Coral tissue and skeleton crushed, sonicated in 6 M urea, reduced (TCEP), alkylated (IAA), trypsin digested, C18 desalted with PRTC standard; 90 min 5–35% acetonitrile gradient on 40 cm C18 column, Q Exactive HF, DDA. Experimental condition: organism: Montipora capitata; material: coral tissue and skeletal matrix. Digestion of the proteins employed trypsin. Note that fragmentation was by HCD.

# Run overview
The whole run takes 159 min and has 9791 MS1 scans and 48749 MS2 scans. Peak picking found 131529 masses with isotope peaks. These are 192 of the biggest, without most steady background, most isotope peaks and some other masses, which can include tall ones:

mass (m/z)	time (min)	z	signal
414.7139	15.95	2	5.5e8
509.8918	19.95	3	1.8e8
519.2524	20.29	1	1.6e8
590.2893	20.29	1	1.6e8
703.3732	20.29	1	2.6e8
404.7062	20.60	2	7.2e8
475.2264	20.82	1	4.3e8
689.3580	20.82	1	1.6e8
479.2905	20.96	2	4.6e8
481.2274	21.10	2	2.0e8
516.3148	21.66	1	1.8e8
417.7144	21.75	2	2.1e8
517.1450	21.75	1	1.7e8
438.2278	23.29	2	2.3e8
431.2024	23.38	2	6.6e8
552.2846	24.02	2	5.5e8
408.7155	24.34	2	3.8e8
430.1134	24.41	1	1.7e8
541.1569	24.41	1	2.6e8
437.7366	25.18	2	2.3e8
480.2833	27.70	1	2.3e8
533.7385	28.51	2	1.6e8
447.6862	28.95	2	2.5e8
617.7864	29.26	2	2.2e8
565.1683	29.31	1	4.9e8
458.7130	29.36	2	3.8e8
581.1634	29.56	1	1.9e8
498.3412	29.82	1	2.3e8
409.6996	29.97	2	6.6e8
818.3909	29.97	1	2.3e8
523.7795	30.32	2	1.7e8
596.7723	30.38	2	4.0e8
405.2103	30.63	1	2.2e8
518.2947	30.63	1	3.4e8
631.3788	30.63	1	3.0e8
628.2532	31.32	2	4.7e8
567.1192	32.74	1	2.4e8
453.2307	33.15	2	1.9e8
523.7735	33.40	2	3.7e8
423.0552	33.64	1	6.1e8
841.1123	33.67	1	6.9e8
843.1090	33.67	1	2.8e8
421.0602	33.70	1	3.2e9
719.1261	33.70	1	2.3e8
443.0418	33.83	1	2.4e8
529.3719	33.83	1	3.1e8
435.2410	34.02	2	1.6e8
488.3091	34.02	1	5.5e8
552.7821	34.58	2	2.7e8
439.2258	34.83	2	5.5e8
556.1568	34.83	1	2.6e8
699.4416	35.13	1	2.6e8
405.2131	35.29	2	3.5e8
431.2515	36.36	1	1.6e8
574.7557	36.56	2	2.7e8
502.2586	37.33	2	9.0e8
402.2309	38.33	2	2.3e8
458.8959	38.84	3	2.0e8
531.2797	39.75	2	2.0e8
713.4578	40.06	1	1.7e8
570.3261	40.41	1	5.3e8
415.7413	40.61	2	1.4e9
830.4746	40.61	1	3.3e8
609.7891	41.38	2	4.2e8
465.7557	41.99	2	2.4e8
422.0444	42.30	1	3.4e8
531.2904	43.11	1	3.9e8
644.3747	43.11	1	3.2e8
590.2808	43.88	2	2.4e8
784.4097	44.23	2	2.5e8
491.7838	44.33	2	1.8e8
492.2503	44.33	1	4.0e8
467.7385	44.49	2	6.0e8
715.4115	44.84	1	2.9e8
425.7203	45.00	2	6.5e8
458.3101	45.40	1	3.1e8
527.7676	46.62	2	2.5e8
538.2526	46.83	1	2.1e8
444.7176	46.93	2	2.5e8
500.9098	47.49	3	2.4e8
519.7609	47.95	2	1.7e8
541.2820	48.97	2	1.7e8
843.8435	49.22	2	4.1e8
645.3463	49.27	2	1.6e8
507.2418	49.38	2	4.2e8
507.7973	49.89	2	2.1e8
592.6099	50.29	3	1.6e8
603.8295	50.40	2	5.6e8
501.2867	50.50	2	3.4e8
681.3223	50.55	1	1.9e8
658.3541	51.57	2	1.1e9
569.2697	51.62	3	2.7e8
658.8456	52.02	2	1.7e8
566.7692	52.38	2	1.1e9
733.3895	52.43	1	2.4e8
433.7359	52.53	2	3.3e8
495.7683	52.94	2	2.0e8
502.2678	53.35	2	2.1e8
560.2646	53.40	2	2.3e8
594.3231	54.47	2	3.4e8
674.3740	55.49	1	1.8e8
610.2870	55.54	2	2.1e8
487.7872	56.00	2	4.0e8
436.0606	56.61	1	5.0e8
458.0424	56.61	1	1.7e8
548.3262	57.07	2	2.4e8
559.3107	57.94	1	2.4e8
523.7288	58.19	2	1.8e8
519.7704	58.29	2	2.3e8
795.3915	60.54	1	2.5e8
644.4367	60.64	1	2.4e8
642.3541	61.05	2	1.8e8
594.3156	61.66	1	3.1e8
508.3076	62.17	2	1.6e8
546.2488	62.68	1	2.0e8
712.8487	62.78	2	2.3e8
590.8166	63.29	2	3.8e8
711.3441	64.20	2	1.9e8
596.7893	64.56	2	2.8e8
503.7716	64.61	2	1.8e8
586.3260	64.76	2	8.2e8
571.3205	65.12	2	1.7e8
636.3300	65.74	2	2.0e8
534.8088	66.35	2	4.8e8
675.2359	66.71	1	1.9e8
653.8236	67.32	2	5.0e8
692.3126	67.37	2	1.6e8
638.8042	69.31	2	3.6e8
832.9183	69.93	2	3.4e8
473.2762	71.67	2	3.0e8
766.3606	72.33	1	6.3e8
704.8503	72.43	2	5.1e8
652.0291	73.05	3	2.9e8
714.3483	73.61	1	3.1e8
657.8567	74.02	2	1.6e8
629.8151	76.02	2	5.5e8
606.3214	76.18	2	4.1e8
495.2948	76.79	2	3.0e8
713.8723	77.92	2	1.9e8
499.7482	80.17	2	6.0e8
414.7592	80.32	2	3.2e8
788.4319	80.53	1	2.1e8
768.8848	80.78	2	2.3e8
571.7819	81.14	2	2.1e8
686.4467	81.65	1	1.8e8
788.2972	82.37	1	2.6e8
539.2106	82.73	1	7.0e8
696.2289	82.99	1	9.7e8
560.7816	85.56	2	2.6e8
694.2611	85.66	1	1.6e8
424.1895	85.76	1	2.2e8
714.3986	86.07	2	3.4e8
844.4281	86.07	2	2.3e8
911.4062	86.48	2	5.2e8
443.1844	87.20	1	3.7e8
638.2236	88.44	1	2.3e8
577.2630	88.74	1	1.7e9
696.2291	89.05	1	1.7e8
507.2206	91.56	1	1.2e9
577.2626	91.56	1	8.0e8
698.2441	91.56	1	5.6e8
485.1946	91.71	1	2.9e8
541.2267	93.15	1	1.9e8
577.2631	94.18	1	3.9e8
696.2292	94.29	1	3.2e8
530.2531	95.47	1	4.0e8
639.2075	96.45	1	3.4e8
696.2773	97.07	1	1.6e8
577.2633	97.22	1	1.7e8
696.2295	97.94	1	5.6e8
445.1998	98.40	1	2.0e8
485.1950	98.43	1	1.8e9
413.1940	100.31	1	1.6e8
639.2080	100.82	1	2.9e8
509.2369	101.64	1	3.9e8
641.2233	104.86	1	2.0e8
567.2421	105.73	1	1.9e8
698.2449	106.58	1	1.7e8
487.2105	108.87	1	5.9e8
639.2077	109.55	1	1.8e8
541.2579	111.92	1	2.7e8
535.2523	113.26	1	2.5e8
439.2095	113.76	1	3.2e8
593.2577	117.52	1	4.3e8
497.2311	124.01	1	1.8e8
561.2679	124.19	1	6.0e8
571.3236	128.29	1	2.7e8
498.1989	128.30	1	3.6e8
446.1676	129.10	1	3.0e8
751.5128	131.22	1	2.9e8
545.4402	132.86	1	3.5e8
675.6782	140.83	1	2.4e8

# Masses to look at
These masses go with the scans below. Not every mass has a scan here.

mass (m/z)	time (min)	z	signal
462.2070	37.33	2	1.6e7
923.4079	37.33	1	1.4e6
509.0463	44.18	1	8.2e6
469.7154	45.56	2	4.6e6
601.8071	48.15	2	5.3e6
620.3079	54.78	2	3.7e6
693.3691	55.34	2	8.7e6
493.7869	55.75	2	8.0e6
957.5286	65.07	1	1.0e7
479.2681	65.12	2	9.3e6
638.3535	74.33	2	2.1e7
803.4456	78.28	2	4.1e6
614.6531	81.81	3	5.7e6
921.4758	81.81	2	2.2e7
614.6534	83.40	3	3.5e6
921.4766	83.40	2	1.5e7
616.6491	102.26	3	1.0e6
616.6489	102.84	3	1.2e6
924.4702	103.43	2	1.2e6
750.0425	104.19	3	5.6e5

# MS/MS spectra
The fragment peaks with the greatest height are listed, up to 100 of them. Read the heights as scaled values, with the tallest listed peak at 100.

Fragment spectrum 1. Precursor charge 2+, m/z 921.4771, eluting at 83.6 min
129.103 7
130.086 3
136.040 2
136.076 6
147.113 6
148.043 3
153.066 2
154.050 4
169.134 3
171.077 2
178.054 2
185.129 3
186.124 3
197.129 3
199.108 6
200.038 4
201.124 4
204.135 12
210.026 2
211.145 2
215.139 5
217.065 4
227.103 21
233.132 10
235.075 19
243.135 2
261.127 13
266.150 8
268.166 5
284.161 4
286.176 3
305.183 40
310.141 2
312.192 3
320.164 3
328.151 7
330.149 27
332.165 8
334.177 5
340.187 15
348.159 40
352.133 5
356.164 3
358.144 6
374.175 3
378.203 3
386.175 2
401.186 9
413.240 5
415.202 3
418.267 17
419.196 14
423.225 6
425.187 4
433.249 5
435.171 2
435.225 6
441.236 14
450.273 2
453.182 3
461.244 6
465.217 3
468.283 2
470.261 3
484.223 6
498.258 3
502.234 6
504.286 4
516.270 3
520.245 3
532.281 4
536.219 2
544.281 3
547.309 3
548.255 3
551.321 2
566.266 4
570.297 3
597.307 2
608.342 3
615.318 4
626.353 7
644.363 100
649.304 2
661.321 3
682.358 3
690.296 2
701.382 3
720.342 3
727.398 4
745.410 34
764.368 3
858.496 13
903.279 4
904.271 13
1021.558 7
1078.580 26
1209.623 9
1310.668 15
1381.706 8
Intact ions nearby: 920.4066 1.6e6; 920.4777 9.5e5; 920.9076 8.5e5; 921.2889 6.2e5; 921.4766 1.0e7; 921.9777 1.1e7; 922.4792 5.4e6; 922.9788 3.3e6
Explained peaks: y1+ +K = 147.113; y2+ +G = 204.135; y3+ +T = 305.183; y4+ +I = 418.267; y5+ +E = 547.309; y6+ +P = 644.363; y7+ +T = 745.410; y8+ +I = 858.496; y9+ +Y = 1021.558; y10+ +G = 1078.580; y11+ +M = 1209.623; y12+ +T = 1310.668; y13+ +A = 1381.706; b2+ +IS = 201.124; b3+ +M[+15.9949] = 348.159; b4+ +L = 461.244; b5+ +A = 532.281; b7+ +TM = 764.368; y1-H2O+ = 129.103; y1-NH3+ = 130.086; y2-H2O+ = 186.124; y6-H2O+ = 626.353; y7-H2O+ = 727.398; y13-H2O++ = 682.358; b3-CH4SO+ = 284.161; b3-H2O+ = 330.149; b5-CH4SO+ = 468.283; b6-H2O+ = 615.318; a3+ = 320.164; a4+ = 433.249; a5+ = 504.286; int LA = 185.129; int IT-H2O = 197.129; int TP = 199.108; int IT = 215.139; int SM[+15.9949]-H2O = 217.065; int PE = 227.103; int M[+15.9949]L-CO = 233.132; int SM[+15.9949] = 235.075; int EI = 243.135; int M[+15.9949]L = 261.127; int LAT-H2O = 268.166; int LAT = 286.176; int TPE-H2O = 310.141; int ITP = 312.192; int TPE = 328.151; int M[+15.9949]LA = 332.165; int GYI = 334.177; int PEI = 340.187; int MGY = 352.133; int YIT = 378.203; int SM[+15.9949]LA = 419.196; int GYIT = 435.225; int ITPE = 441.236; int TMGY = 453.182; int MGYI = 465.217; int PEITG = 498.258; Y immonium = 136.076
Call: ISM[+15.9949]LATMGYITPEITGK
Chance of being right: 0.99
Other candidates: n/a

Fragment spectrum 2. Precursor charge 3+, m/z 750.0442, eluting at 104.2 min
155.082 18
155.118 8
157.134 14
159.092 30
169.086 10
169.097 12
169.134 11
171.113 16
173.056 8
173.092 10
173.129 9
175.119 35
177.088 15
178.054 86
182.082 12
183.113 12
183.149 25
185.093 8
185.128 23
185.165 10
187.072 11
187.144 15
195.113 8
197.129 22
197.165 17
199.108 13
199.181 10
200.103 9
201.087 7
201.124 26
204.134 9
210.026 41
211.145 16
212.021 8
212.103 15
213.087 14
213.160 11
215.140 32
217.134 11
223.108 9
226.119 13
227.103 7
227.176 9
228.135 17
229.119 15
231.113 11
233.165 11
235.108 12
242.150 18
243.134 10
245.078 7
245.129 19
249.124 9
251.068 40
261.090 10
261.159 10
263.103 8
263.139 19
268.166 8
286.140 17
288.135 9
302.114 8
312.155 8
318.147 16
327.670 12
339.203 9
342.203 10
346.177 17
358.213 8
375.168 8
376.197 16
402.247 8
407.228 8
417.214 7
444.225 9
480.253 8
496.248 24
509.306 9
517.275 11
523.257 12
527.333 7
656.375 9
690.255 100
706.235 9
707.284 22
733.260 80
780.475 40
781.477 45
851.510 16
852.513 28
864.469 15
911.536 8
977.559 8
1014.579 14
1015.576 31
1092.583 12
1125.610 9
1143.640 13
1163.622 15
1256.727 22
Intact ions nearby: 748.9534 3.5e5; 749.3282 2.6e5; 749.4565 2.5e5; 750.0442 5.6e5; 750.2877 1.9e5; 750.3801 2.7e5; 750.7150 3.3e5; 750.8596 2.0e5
Explained peaks: y1+ +R = 175.119; y3+ +VQ = 402.247; y4+ +D = 517.275; y5++ +H = 327.670; y6++ +P = 376.197; y7+ +L = 864.469; y8+ +L = 977.559; y9+ +D = 1092.583; y10+ +A = 1163.622; b2+ +TP = 199.108; b3+ +F = 346.177; a2+ = 171.113
Call: TPFLMSGTSYADLLPHDVQR
Chance of being right: 0.90
Other candidates: n/a

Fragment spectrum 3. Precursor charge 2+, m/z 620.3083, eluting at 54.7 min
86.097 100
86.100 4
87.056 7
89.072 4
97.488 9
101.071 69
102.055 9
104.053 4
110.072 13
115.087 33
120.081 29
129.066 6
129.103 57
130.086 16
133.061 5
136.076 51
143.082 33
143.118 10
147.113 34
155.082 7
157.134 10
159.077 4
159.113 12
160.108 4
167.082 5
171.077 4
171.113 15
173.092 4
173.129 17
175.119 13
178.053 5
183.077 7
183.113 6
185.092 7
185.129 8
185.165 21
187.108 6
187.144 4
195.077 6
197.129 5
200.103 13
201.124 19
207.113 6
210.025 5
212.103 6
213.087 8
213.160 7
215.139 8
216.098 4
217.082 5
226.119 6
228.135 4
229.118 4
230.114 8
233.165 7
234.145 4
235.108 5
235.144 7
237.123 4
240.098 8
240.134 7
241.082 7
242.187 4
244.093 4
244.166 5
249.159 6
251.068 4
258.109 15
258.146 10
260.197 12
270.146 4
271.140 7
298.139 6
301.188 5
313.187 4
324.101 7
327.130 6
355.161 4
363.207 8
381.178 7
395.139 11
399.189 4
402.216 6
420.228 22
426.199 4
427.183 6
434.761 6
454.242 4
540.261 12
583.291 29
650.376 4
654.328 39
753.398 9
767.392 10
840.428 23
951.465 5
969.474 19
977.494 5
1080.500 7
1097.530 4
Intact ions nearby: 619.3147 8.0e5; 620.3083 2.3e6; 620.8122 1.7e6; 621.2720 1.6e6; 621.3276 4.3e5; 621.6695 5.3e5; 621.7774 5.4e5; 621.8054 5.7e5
Explained peaks: y1+ +K = 147.113; y2+ +I = 260.197; y3+ +C = 363.207; y4+ +G = 420.228; y5+ +Y = 583.291; y6+ +A = 654.328; y7+ +V = 753.398; y8+ +S = 840.428; y9+ +E = 969.474; y10+ +Q = 1097.530; b2+ +AA = 143.082; b3+ +Q = 271.140; y1-H2O+ = 129.103; y1-NH3+ = 130.086; y2-H2O+ = 242.187; y4-H2O+ = 402.216; y9-H2O+ = 951.465; y10-NH3+ = 1080.500; y10-H2O++ = 540.261; a2+ = 115.087; int SVA-H2O = 240.134; int SVA = 258.146; int YGC = 324.101; int AYGC = 395.139; L/I immonium = 86.097; Q immonium = 101.071; E immonium = 102.055; Y immonium = 136.076
Call: AAQESVAYGCIK
Chance of being right: 0.99
Other candidates: n/a

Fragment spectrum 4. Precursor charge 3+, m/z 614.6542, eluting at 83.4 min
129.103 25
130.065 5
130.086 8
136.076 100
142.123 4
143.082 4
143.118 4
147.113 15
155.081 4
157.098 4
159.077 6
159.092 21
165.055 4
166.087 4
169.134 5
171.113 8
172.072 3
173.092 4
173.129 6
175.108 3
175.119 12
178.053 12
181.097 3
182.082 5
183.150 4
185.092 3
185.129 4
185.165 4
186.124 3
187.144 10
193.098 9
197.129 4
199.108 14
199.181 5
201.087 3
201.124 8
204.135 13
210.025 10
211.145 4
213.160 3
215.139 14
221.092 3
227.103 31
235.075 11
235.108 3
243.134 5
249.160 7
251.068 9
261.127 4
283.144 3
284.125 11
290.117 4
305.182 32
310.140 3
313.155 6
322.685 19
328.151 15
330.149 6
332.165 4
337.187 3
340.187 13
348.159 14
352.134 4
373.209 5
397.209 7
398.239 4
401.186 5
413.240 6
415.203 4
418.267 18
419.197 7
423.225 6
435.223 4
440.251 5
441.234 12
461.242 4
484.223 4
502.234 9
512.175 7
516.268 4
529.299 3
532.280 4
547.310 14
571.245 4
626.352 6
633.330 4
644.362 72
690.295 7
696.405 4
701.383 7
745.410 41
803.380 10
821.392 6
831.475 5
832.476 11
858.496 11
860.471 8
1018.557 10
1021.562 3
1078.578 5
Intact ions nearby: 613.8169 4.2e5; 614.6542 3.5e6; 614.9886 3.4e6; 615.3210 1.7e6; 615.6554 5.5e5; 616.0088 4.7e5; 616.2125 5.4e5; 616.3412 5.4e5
The same neutral mass as scan 1, at another charge and at about the same time. Recurring here: scan 1's y3+, y4+, y5+, y6+, y7+, y8+, y9+ and y10+.
Explained peaks: y1+ +K = 147.113; y2+ +G = 204.135; y3+ +T = 305.182; y4+ +I = 418.267; y5+ +E = 547.310; y6+ +P = 644.362; y6++ = 322.685; y7+ +T = 745.410; y7++ = 373.209; y8+ +I = 858.496; y9+ +Y = 1021.562; y10+ +G = 1078.578; b2+ +IS = 201.124; b3+ +M[+15.9949] = 348.159; b4+ +L = 461.242; b5+ +A = 532.280; b6+ +T = 633.330; b8+ +MG = 821.392; y1-H2O+ = 129.103; y1-NH3+ = 130.086; y2-H2O+ = 186.124; y5-H2O+ = 529.299; y6-H2O+ = 626.352; b3-H2O+ = 330.149; b8-H2O+ = 803.380; a2+ = 173.129; int AT-H2O = 155.081; int TG = 159.077; int TP-CO = 171.113; int AT = 173.092; int TP-H2O = 181.097; int LA = 185.129; int IT-CO = 187.144; int GY-CO = 193.098; int IT-H2O = 197.129; int TP = 199.108; int IT = 215.139; int GY = 221.092; int PE = 227.103; int SM[+15.9949] = 235.075; int EI = 243.134; int M[+15.9949]L = 261.127; int TMG = 290.117; int TPE-H2O = 310.140; int TPE = 328.151; int M[+15.9949]LA = 332.165; int PEI = 340.187; int MGY = 352.134; int SM[+15.9949]LA = 419.197; int GYIT = 435.223; int ITPE = 441.234; Y immonium = 136.076
Call: ISM[+15.9949]LATMGYITPEITGK
Chance of being right: 0.99
Other candidates: n/a

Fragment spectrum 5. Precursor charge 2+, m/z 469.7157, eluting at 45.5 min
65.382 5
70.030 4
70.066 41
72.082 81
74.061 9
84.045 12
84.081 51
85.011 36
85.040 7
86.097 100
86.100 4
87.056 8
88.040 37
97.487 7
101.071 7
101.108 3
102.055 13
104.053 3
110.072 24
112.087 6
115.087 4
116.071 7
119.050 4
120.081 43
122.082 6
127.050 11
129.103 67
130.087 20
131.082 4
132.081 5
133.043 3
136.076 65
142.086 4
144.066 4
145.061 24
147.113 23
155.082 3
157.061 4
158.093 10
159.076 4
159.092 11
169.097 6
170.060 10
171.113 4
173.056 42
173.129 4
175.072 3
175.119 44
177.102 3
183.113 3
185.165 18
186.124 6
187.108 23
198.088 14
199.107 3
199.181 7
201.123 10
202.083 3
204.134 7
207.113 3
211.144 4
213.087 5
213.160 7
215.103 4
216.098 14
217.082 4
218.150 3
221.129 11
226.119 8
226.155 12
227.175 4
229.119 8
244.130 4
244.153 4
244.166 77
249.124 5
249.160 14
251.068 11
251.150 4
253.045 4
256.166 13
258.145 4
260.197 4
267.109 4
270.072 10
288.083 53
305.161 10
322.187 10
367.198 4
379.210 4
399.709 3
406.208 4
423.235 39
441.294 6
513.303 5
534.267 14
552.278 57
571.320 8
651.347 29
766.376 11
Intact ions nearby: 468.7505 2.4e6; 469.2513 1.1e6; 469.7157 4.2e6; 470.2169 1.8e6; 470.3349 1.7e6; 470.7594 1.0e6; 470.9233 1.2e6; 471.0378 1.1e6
Explained peaks: y1+ +R = 175.119; y2+ +F = 322.187; y3+ +T = 423.235; y4+ +E = 552.278; y5+ +V = 651.347; y6+ +D = 766.376; b2+ +DG = 173.056; b3+ +D = 288.083; y1-NH3+ = 158.093; y2-NH3+ = 305.161; y3-NH3+ = 406.208; y4-H2O+ = 534.267; b3-H2O+ = 270.072; a1+ = 88.040; a2+ = 145.061; V immonium = 72.082; T immonium = 74.061; E-H2O immonium = 84.045; E immonium = 102.055; R-NH3 immonium = 112.087; F immonium = 120.081
Call: DGDVETFR
Chance of being right: 0.99
Other candidates: n/a

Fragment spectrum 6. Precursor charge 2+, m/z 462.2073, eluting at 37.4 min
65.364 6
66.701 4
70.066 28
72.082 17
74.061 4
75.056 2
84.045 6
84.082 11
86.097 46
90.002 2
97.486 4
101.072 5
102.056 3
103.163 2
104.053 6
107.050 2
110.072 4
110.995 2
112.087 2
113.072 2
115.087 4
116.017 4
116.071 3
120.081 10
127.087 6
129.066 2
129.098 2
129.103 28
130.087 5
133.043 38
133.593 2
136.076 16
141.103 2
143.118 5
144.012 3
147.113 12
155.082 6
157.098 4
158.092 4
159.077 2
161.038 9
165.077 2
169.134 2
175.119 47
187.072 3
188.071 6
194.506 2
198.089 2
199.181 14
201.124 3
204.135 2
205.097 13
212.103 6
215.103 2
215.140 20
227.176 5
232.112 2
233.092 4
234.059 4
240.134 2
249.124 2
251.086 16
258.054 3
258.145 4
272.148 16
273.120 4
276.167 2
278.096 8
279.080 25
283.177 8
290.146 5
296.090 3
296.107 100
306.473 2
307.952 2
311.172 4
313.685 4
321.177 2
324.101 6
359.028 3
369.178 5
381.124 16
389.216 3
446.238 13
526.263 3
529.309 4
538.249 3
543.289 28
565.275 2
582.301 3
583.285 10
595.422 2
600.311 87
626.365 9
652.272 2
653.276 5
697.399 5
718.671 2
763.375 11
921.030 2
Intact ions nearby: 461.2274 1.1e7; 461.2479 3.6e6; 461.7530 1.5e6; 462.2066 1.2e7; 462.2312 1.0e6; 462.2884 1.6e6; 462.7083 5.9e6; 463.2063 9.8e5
Explained peaks: y1+ +R = 175.119; y2+ +D = 290.146; y3+ +V = 389.216; y4+ +G = 446.238; y5+ +P = 543.289; y5++ = 272.148; y6+ +G = 600.311; y7+ +Y = 763.375; b2+ +C[+57.0215]Y = 324.101; b3+ +G = 381.124; y1-NH3+ = 158.092; y2-NH3+ = 273.120; y5-NH3+ = 526.263; y6-H2O+ = 582.301; y6-NH3+ = 583.285; a1+ = 133.043; a2+ = 296.107; int GP-CO = 127.087; int GV-CO = 129.103; int GP = 155.082; int GV = 157.098; int GPG = 212.103; int VD = 215.103; int GPGV = 311.172; int PGVD = 369.178; P immonium = 70.066; V immonium = 72.082; R-NH3 immonium = 112.087; Y immonium = 136.076
Call: C[+57.0215]YGPGVDR
Chance of being right: 0.99
Other candidates: n/a

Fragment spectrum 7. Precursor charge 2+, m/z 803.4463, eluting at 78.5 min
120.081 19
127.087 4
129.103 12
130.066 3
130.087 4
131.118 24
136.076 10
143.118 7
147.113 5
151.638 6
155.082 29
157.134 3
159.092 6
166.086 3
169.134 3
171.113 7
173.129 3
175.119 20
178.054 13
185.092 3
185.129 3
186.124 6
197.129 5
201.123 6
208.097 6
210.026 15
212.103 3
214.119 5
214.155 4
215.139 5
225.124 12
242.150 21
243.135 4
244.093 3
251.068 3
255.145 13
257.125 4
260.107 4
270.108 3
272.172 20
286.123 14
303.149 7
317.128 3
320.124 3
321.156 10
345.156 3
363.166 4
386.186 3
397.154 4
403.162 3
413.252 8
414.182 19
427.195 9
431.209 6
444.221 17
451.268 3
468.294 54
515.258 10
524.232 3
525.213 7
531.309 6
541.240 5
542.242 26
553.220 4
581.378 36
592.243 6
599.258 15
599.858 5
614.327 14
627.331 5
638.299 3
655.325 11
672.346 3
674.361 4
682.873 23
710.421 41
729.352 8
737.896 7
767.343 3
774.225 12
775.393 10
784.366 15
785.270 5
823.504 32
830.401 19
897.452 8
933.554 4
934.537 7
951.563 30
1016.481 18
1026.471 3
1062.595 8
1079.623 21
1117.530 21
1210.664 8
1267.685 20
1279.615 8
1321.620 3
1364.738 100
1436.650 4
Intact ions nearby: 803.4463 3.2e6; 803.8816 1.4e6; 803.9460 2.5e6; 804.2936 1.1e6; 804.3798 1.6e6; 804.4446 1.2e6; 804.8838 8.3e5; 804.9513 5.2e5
Explained peaks: y1+ +R = 175.119; y2+ +P = 272.172; y4+ +PV = 468.294; y6+ +E[+14.0157]V = 710.421; y7+ +L = 823.504; y8+ +Q = 951.563; y9+ +Q = 1079.623; y10+ +M = 1210.664; y11+ +G = 1267.685; y12+ +P = 1364.738; y12++ = 682.873; b2+ +IQ = 242.150; b6+ = 655.325; y2-NH3+ = 255.145; y4-NH3+ = 451.268; y8-H2O+ = 933.554; y8-NH3+ = 934.537; y9-NH3+ = 1062.595; y9-H2O++ = 531.309; y12-NH3++ = 674.361; y13-H2O++ = 737.896; b2-NH3+ = 225.124; b6-NH3+ = 638.299; a2+ = 214.155; a6+ = 627.331; int PG-CO = 127.087; int PG = 155.082; int VP-CO = 169.134; int VP = 197.129; int E[+14.0157]V-CO = 215.139; int E[+14.0157]V = 243.135; int QQ = 257.125; int MQ = 260.107; int PGM = 286.123; int GMQ = 317.128; int QPGM = 414.182; int PGMQQ = 542.242
Call: IQPGMQQLE[+14.0157]VPVPR
Chance of being right: 0.25
Other candidates: n/a

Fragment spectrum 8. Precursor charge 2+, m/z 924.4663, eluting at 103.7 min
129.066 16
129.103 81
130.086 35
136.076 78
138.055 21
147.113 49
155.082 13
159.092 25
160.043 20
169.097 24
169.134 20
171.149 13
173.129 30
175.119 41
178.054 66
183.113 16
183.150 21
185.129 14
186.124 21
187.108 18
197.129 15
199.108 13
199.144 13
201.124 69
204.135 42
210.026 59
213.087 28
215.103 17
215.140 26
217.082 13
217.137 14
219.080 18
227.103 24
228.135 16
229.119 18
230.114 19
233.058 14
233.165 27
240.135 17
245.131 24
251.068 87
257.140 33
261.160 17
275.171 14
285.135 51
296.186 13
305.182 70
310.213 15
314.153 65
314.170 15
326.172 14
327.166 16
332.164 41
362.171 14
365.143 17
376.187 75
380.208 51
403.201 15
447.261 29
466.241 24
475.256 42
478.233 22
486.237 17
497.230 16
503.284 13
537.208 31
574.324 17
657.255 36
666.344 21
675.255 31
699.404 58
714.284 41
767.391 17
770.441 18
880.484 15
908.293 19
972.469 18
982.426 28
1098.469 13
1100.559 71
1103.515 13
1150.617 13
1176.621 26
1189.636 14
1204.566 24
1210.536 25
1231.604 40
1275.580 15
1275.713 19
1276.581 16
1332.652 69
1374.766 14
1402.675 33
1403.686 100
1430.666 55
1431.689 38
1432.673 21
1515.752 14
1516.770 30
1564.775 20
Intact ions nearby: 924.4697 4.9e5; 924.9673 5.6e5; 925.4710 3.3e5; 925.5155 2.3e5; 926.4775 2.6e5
Against scan 4, the neutral mass is about 5.98 Da heavier. Recurring here: scan 4's b2+, y1+, y2+ and y3+.
Explained peaks: y1+ +K = 147.113; y2+ +G = 204.135; y3+ +T = 305.182; y6+ +PE[+21.9819]I = 666.344; y7+ +T = 767.391; y8+ +I = 880.484; y10+ +GY = 1100.559; y11+ +M = 1231.604; y12+ +T = 1332.652; y13+ +A = 1403.686; y14+ +L = 1516.770; b2+ +IS = 201.124; b3+ +M = 332.164; b13+ = 1430.666; y1-H2O+ = 129.103; y1-NH3+ = 130.086; y2-H2O+ = 186.124; y2-NH3+ = 187.108; b2-H2O+ = 183.113; b3-H2O+ = 314.153; a2+ = 173.129; a13+ = 1402.675; int PE[+21.9819]I = 362.171; int SMLA = 403.201; int YITP = 475.256; Y immonium = 136.076
Call: ISMLATMGYITPEITGK plus a sodium ion in place of a proton (+21.982 Da), site not determined
Chance of being right: 0.90
Other candidates: n/a

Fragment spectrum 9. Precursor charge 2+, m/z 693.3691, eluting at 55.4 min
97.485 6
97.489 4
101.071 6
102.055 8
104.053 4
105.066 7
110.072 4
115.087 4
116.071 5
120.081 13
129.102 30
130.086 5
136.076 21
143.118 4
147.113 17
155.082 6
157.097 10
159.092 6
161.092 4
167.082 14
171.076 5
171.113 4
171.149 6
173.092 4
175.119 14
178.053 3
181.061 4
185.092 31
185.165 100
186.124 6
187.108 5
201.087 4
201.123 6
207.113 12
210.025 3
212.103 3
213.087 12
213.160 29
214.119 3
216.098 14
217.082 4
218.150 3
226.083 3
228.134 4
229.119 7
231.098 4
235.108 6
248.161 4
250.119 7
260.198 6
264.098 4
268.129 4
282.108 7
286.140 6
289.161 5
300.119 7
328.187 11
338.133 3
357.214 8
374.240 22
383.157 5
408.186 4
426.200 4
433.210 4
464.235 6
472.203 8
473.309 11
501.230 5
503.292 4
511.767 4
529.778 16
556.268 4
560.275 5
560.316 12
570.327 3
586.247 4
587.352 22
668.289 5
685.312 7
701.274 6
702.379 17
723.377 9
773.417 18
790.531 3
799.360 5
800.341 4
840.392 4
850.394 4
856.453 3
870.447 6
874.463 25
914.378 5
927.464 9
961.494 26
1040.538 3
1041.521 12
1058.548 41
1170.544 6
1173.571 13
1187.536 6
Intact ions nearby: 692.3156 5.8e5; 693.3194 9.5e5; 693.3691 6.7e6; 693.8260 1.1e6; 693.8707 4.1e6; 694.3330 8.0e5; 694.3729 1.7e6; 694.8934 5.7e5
Explained peaks: y1+ +K = 147.113; y2+ +L = 260.198; y3+ +N = 374.240; y4+ +V = 473.309; y5+ +N = 587.352; y6+ +D = 702.379; y7+ +A = 773.417; y8+ +T = 874.463; y9+ +S = 961.494; y10+ +P = 1058.548; y10++ = 529.778; y11+ +D = 1173.571; b2+ +VI = 213.160; b3+ +D = 328.187; y1-H2O+ = 129.102; y1-NH3+ = 130.086; y3-NH3+ = 357.214; y5-NH3+ = 570.327; y8-H2O+ = 856.453; y10-H2O+ = 1040.538; y10-NH3+ = 1041.521; a2+ = 185.165; int TA-H2O = 155.082; int PS-CO = 157.097; int PS-H2O = 167.082; int TA = 173.092; int PS = 185.092; int NV-CO = 186.124; int ID-CO = 201.123; int DP = 213.087; int NV = 214.119; int NL = 228.134; int ID = 229.119; int PST-H2O = 268.129; int DPS-H2O = 282.108; int PST = 286.140; int DPS = 300.119; int PSTAD = 472.203; int PSTADN = 586.247
Call: VIDPSTADNVNLK
Chance of being right: 0.99
Other candidates: n/a

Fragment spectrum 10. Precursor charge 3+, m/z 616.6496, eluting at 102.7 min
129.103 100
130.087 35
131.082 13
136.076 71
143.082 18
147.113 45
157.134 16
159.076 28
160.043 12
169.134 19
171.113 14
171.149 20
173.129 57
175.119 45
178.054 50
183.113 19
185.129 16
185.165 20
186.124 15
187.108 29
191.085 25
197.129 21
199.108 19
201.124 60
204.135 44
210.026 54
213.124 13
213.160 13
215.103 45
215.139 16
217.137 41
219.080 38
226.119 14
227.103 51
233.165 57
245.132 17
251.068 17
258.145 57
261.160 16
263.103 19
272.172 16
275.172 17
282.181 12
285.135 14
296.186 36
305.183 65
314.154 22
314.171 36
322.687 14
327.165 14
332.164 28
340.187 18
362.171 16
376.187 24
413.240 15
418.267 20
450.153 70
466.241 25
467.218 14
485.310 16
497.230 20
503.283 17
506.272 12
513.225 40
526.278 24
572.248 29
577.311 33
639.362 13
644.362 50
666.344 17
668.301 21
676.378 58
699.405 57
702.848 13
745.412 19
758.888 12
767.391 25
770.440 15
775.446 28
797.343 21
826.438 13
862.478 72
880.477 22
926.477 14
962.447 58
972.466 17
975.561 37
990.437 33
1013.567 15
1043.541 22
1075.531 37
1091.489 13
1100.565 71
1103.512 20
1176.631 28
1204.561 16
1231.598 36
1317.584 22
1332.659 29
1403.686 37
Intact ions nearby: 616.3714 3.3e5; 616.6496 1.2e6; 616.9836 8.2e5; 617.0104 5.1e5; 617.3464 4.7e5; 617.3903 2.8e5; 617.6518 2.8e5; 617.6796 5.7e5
Explained peaks: -
Call: no confident match

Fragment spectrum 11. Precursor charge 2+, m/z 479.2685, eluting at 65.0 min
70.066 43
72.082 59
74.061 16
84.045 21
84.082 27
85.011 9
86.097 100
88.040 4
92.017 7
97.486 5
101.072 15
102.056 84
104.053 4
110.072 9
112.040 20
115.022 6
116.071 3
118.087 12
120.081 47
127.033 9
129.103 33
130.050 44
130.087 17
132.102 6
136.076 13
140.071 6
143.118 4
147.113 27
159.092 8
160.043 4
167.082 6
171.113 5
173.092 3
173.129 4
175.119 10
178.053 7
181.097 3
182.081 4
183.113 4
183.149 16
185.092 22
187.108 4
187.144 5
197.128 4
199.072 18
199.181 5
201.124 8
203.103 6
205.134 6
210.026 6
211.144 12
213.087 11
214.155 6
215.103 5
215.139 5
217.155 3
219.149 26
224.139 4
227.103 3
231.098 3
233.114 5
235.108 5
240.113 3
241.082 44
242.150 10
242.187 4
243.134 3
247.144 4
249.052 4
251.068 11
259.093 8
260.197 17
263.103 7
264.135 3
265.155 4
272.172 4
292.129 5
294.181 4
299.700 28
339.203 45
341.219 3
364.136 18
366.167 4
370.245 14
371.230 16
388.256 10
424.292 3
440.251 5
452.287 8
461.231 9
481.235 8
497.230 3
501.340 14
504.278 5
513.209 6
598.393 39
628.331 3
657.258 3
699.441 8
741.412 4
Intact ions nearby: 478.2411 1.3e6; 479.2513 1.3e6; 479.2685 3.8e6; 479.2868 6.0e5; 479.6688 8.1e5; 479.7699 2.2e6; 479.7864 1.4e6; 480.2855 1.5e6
Explained peaks: y1+ +K = 147.113; y2+ +L = 260.197; y3+ +Q = 388.256; y4+ +L = 501.340; y5+ +P = 598.393; y5++ = 299.700; y6+ +T = 699.441; b2+ +EE = 259.093; y1-H2O+ = 129.103; y1-NH3+ = 130.087; y2-H2O+ = 242.187; y3-H2O+ = 370.245; y3-NH3+ = 371.230; y6-H2O++ = 341.219; b2-H2O+ = 241.082; a1+ = 102.056; a2+ = 231.098; int PLQ = 339.203; int TPLQ = 440.251; int PLQL = 452.287; P immonium = 70.066; T immonium = 74.061; E-H2O immonium = 84.045; K-NH3 immonium = 84.082; L/I immonium = 86.097; Q immonium = 101.072
Call: EETPLQLK
Chance of being right: 0.99
Other candidates: n/a

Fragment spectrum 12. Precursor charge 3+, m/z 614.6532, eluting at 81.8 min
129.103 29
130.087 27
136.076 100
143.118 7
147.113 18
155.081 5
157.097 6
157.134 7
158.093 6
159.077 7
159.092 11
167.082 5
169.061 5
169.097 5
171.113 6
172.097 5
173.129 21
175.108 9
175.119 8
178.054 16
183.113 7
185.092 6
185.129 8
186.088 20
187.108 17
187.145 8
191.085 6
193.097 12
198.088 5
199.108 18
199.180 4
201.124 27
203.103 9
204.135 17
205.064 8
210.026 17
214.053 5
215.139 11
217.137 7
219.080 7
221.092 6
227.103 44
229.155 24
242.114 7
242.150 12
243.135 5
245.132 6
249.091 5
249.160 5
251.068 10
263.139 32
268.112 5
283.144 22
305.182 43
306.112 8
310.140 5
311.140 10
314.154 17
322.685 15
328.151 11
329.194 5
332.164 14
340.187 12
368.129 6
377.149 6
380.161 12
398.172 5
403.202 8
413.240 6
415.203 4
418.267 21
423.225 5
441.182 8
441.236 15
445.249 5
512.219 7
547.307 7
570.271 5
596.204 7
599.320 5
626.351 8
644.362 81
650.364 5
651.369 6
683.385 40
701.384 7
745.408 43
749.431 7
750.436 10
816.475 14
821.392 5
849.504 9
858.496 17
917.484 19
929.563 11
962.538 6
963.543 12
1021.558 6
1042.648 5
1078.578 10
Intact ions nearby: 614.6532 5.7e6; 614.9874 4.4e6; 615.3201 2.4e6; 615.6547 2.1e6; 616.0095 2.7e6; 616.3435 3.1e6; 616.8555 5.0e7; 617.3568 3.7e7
The same neutral mass as scan 1, at another charge, but 2 min earlier. A modification may sit on another residue here, which would move the fragments between the two sites. Recurring here: scan 1's y3+, y4+, y5+, y6+, y7+, y8+, y9+ and y10+.
Explained peaks: y1+ +K = 147.113; y2+ +G = 204.135; y3+ +T = 305.182; y4+ +I = 418.267; y5+ +E = 547.307; y6+ +P = 644.362; y6++ = 322.685; y7+ +T = 745.408; y8+ +I = 858.496; y9+ +Y = 1021.558; y10+ +G = 1078.578; b2+ +IS = 201.124; b3+ +M = 332.164; b4+ +L = 445.249; b8+ = 821.392; y1-H2O+ = 129.103; y1-NH3+ = 130.087; y2-NH3+ = 187.108; y6-H2O+ = 626.351; b2-H2O+ = 183.113; b3-H2O+ = 314.154; b6-H2O+ = 599.320; a2+ = 173.129; int LA-CO = 157.134; int TG = 159.077; int TP-CO = 171.113; int LA = 185.129; int IT-CO = 187.145; int SM-CO = 191.085; int GY-CO = 193.097; int TP = 199.108; int M[+15.9949]G = 205.064; int IT = 215.139; int ML-CO = 217.137; int SM = 219.080; int GY = 221.092; int PE = 227.103; int EI = 243.135; int ML = 245.132; int TM[+15.9949] = 249.091; int TM[+15.9949]G = 306.112; int TPE-H2O = 310.140; int TPE = 328.151; int PEI = 340.187; int M[+15.9949]GY = 368.129; int ATM[+15.9949]G = 377.149; int SMLA = 403.202; int ITPE = 441.236; Y immonium = 136.076
Call: ISMLATM[+15.9949]GYITPEITGK
Chance of being right: 0.99
Other candidates: n/a

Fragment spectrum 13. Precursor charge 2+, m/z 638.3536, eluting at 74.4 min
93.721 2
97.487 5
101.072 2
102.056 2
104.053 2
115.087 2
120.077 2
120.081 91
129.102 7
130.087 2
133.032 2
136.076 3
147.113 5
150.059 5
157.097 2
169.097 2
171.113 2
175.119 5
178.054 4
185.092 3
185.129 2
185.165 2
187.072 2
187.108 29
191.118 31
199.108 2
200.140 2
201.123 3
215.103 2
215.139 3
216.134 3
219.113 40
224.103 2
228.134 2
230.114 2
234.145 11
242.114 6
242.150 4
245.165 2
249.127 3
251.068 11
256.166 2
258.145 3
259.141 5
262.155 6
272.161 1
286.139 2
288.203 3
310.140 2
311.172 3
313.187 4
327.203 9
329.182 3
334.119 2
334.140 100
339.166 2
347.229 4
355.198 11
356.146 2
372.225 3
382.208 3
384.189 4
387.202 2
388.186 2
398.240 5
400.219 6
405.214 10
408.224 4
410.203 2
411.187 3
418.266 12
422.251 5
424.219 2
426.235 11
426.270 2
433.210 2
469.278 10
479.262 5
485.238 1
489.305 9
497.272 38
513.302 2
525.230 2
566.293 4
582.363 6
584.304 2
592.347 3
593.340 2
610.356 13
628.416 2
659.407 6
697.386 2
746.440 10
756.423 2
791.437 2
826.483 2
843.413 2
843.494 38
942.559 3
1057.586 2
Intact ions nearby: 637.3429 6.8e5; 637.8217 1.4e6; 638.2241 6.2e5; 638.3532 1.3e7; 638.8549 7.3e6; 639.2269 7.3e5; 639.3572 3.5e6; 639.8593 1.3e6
Explained peaks: y1+ +K = 147.113; y3+ +VT = 347.229; y4+ +A = 418.266; y5+ +A = 489.305; y7+ +GI = 659.407; y8+ +S = 746.440; y9+ +P = 843.494; y9++ = 422.251; y10+ +V = 942.559; y11+ +D = 1057.586; b2+ +FA = 219.113; b3+ +D = 334.140; b4+ +V = 433.210; y1-H2O+ = 129.102; y1-NH3+ = 130.087; a2+ = 191.118; a4+ = 405.214; int PS-CO = 157.097; int GI = 171.113; int PS = 185.092; int IA = 185.129; int AD = 187.072; int DV-CO = 187.108; int VT = 201.123; int DV = 215.103; int PSG-H2O = 224.103; int PSG = 242.114; int GIA = 242.150; int IAA = 256.166; int SGI = 258.145; int AVT = 272.161; int ADV = 286.139; int GIAA = 313.187; int SGIA = 329.182; int PSGI = 355.198; int PSGIA = 426.235; int PSGIAA = 497.272; F immonium = 120.081
Call: FADVPSGIAAVTK
Chance of being right: 0.99
Other candidates: n/a

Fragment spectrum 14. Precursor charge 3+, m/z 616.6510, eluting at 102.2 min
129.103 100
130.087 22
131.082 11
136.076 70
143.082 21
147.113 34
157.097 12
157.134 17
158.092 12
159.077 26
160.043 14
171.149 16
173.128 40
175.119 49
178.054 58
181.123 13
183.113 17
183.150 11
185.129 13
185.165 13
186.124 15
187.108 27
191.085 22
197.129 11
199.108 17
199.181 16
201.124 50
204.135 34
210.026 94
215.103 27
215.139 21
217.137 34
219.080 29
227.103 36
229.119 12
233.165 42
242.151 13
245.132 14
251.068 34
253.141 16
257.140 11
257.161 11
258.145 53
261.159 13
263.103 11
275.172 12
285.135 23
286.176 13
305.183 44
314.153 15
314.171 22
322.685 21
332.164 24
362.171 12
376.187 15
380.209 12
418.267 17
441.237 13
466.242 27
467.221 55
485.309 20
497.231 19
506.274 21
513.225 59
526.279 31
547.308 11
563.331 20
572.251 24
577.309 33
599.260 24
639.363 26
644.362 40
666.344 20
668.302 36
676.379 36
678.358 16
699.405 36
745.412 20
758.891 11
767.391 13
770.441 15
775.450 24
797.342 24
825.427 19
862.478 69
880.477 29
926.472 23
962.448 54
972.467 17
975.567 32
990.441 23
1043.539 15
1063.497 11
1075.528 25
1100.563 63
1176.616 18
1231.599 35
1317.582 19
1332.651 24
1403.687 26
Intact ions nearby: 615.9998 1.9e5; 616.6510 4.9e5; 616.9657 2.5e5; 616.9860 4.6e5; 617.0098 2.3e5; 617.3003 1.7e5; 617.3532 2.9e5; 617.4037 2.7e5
Explained peaks: -
Call: unidentified

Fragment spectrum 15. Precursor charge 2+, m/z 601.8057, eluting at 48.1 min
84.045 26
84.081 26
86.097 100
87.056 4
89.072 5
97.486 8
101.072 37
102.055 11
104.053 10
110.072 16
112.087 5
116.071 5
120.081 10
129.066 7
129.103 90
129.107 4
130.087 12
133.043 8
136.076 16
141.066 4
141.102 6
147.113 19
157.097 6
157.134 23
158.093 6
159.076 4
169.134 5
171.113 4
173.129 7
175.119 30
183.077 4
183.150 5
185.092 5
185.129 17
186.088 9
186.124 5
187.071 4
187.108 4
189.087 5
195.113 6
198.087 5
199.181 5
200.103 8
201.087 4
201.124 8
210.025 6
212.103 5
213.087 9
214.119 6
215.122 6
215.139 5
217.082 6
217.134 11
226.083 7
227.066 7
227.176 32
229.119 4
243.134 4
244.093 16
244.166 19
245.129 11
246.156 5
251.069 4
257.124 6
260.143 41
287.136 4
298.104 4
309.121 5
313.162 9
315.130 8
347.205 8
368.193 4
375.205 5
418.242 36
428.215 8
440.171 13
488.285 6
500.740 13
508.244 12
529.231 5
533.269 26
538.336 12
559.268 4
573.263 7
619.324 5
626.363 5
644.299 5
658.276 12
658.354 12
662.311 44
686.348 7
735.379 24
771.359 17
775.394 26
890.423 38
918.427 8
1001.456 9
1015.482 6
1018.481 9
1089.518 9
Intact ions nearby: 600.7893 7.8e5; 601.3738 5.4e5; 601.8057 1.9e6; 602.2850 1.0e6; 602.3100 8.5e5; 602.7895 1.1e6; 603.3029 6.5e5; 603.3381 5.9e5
Explained peaks: y1+ +R = 175.119; y2+ +A = 246.156; y3+ +T = 347.205; y4+ +A = 418.242; y5+ +D = 533.269; y6+ +E = 662.311; y7+ +I = 775.394; y8+ +D = 890.423; y9+ +Q = 1018.481; y10+ +A = 1089.518; b2+ +LA = 185.129; b4+ +QD = 428.215; y1-NH3+ = 158.093; y6-H2O+ = 644.299; y9-NH3+ = 1001.456; y9-H2O++ = 500.740; a2+ = 157.134; int AQD = 315.130; E-H2O immonium = 84.045; L/I immonium = 86.097; Q immonium = 101.072; E immonium = 102.055; R-NH3 immonium = 112.087
Call: LAQDIEDATAR
Chance of being right: 0.99
Other candidates: n/a

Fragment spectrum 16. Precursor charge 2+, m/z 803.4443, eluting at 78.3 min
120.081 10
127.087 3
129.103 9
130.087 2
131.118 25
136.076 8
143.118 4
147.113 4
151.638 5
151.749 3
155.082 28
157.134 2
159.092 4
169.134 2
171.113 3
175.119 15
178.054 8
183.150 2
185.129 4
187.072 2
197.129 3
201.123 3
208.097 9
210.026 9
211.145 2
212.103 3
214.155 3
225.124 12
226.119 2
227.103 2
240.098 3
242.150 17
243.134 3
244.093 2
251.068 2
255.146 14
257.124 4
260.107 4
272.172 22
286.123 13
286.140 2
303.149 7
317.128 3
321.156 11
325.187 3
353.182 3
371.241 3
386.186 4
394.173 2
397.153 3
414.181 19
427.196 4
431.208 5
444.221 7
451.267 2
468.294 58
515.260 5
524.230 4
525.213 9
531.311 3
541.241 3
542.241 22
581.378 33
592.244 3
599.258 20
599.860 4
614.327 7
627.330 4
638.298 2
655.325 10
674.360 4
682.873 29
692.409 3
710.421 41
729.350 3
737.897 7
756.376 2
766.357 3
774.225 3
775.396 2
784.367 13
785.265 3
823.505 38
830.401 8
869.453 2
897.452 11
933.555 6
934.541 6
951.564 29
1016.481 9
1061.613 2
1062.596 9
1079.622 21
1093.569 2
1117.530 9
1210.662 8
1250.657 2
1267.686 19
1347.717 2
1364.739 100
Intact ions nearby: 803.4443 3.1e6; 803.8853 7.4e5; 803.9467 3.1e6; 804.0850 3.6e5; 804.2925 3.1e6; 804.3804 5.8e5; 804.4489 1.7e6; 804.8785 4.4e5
Explained peaks: -
Call: unassigned

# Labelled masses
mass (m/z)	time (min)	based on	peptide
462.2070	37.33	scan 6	C[+57.0215]YGPGVDR
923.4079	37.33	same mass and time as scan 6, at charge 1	C[+57.0215]YGPGVDR
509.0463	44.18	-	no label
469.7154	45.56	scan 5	DGDVETFR
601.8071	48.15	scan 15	LAQDIEDATAR
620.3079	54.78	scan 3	AAQESVAYGCIK
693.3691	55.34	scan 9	VIDPSTADNVNLK
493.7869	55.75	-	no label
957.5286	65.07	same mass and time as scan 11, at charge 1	EETPLQLK
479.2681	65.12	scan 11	EETPLQLK
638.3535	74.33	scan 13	FADVPSGIAAVTK
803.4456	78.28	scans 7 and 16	IQPGMQQLE[+14.0157]VPVPR (only a guess)
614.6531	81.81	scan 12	ISMLATM[+15.9949]GYITPEITGK
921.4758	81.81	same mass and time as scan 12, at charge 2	ISMLATM[+15.9949]GYITPEITGK
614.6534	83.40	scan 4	ISM[+15.9949]LATMGYITPEITGK
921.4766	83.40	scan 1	ISM[+15.9949]LATMGYITPEITGK
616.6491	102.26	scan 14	no label
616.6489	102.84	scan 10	no label
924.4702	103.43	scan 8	ISMLATMGYITPEITGK, carrying a sodium ion in place of a proton (+21.982 Da) at an undetermined site
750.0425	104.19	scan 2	TPFLMSGTSYADLLPHDVQR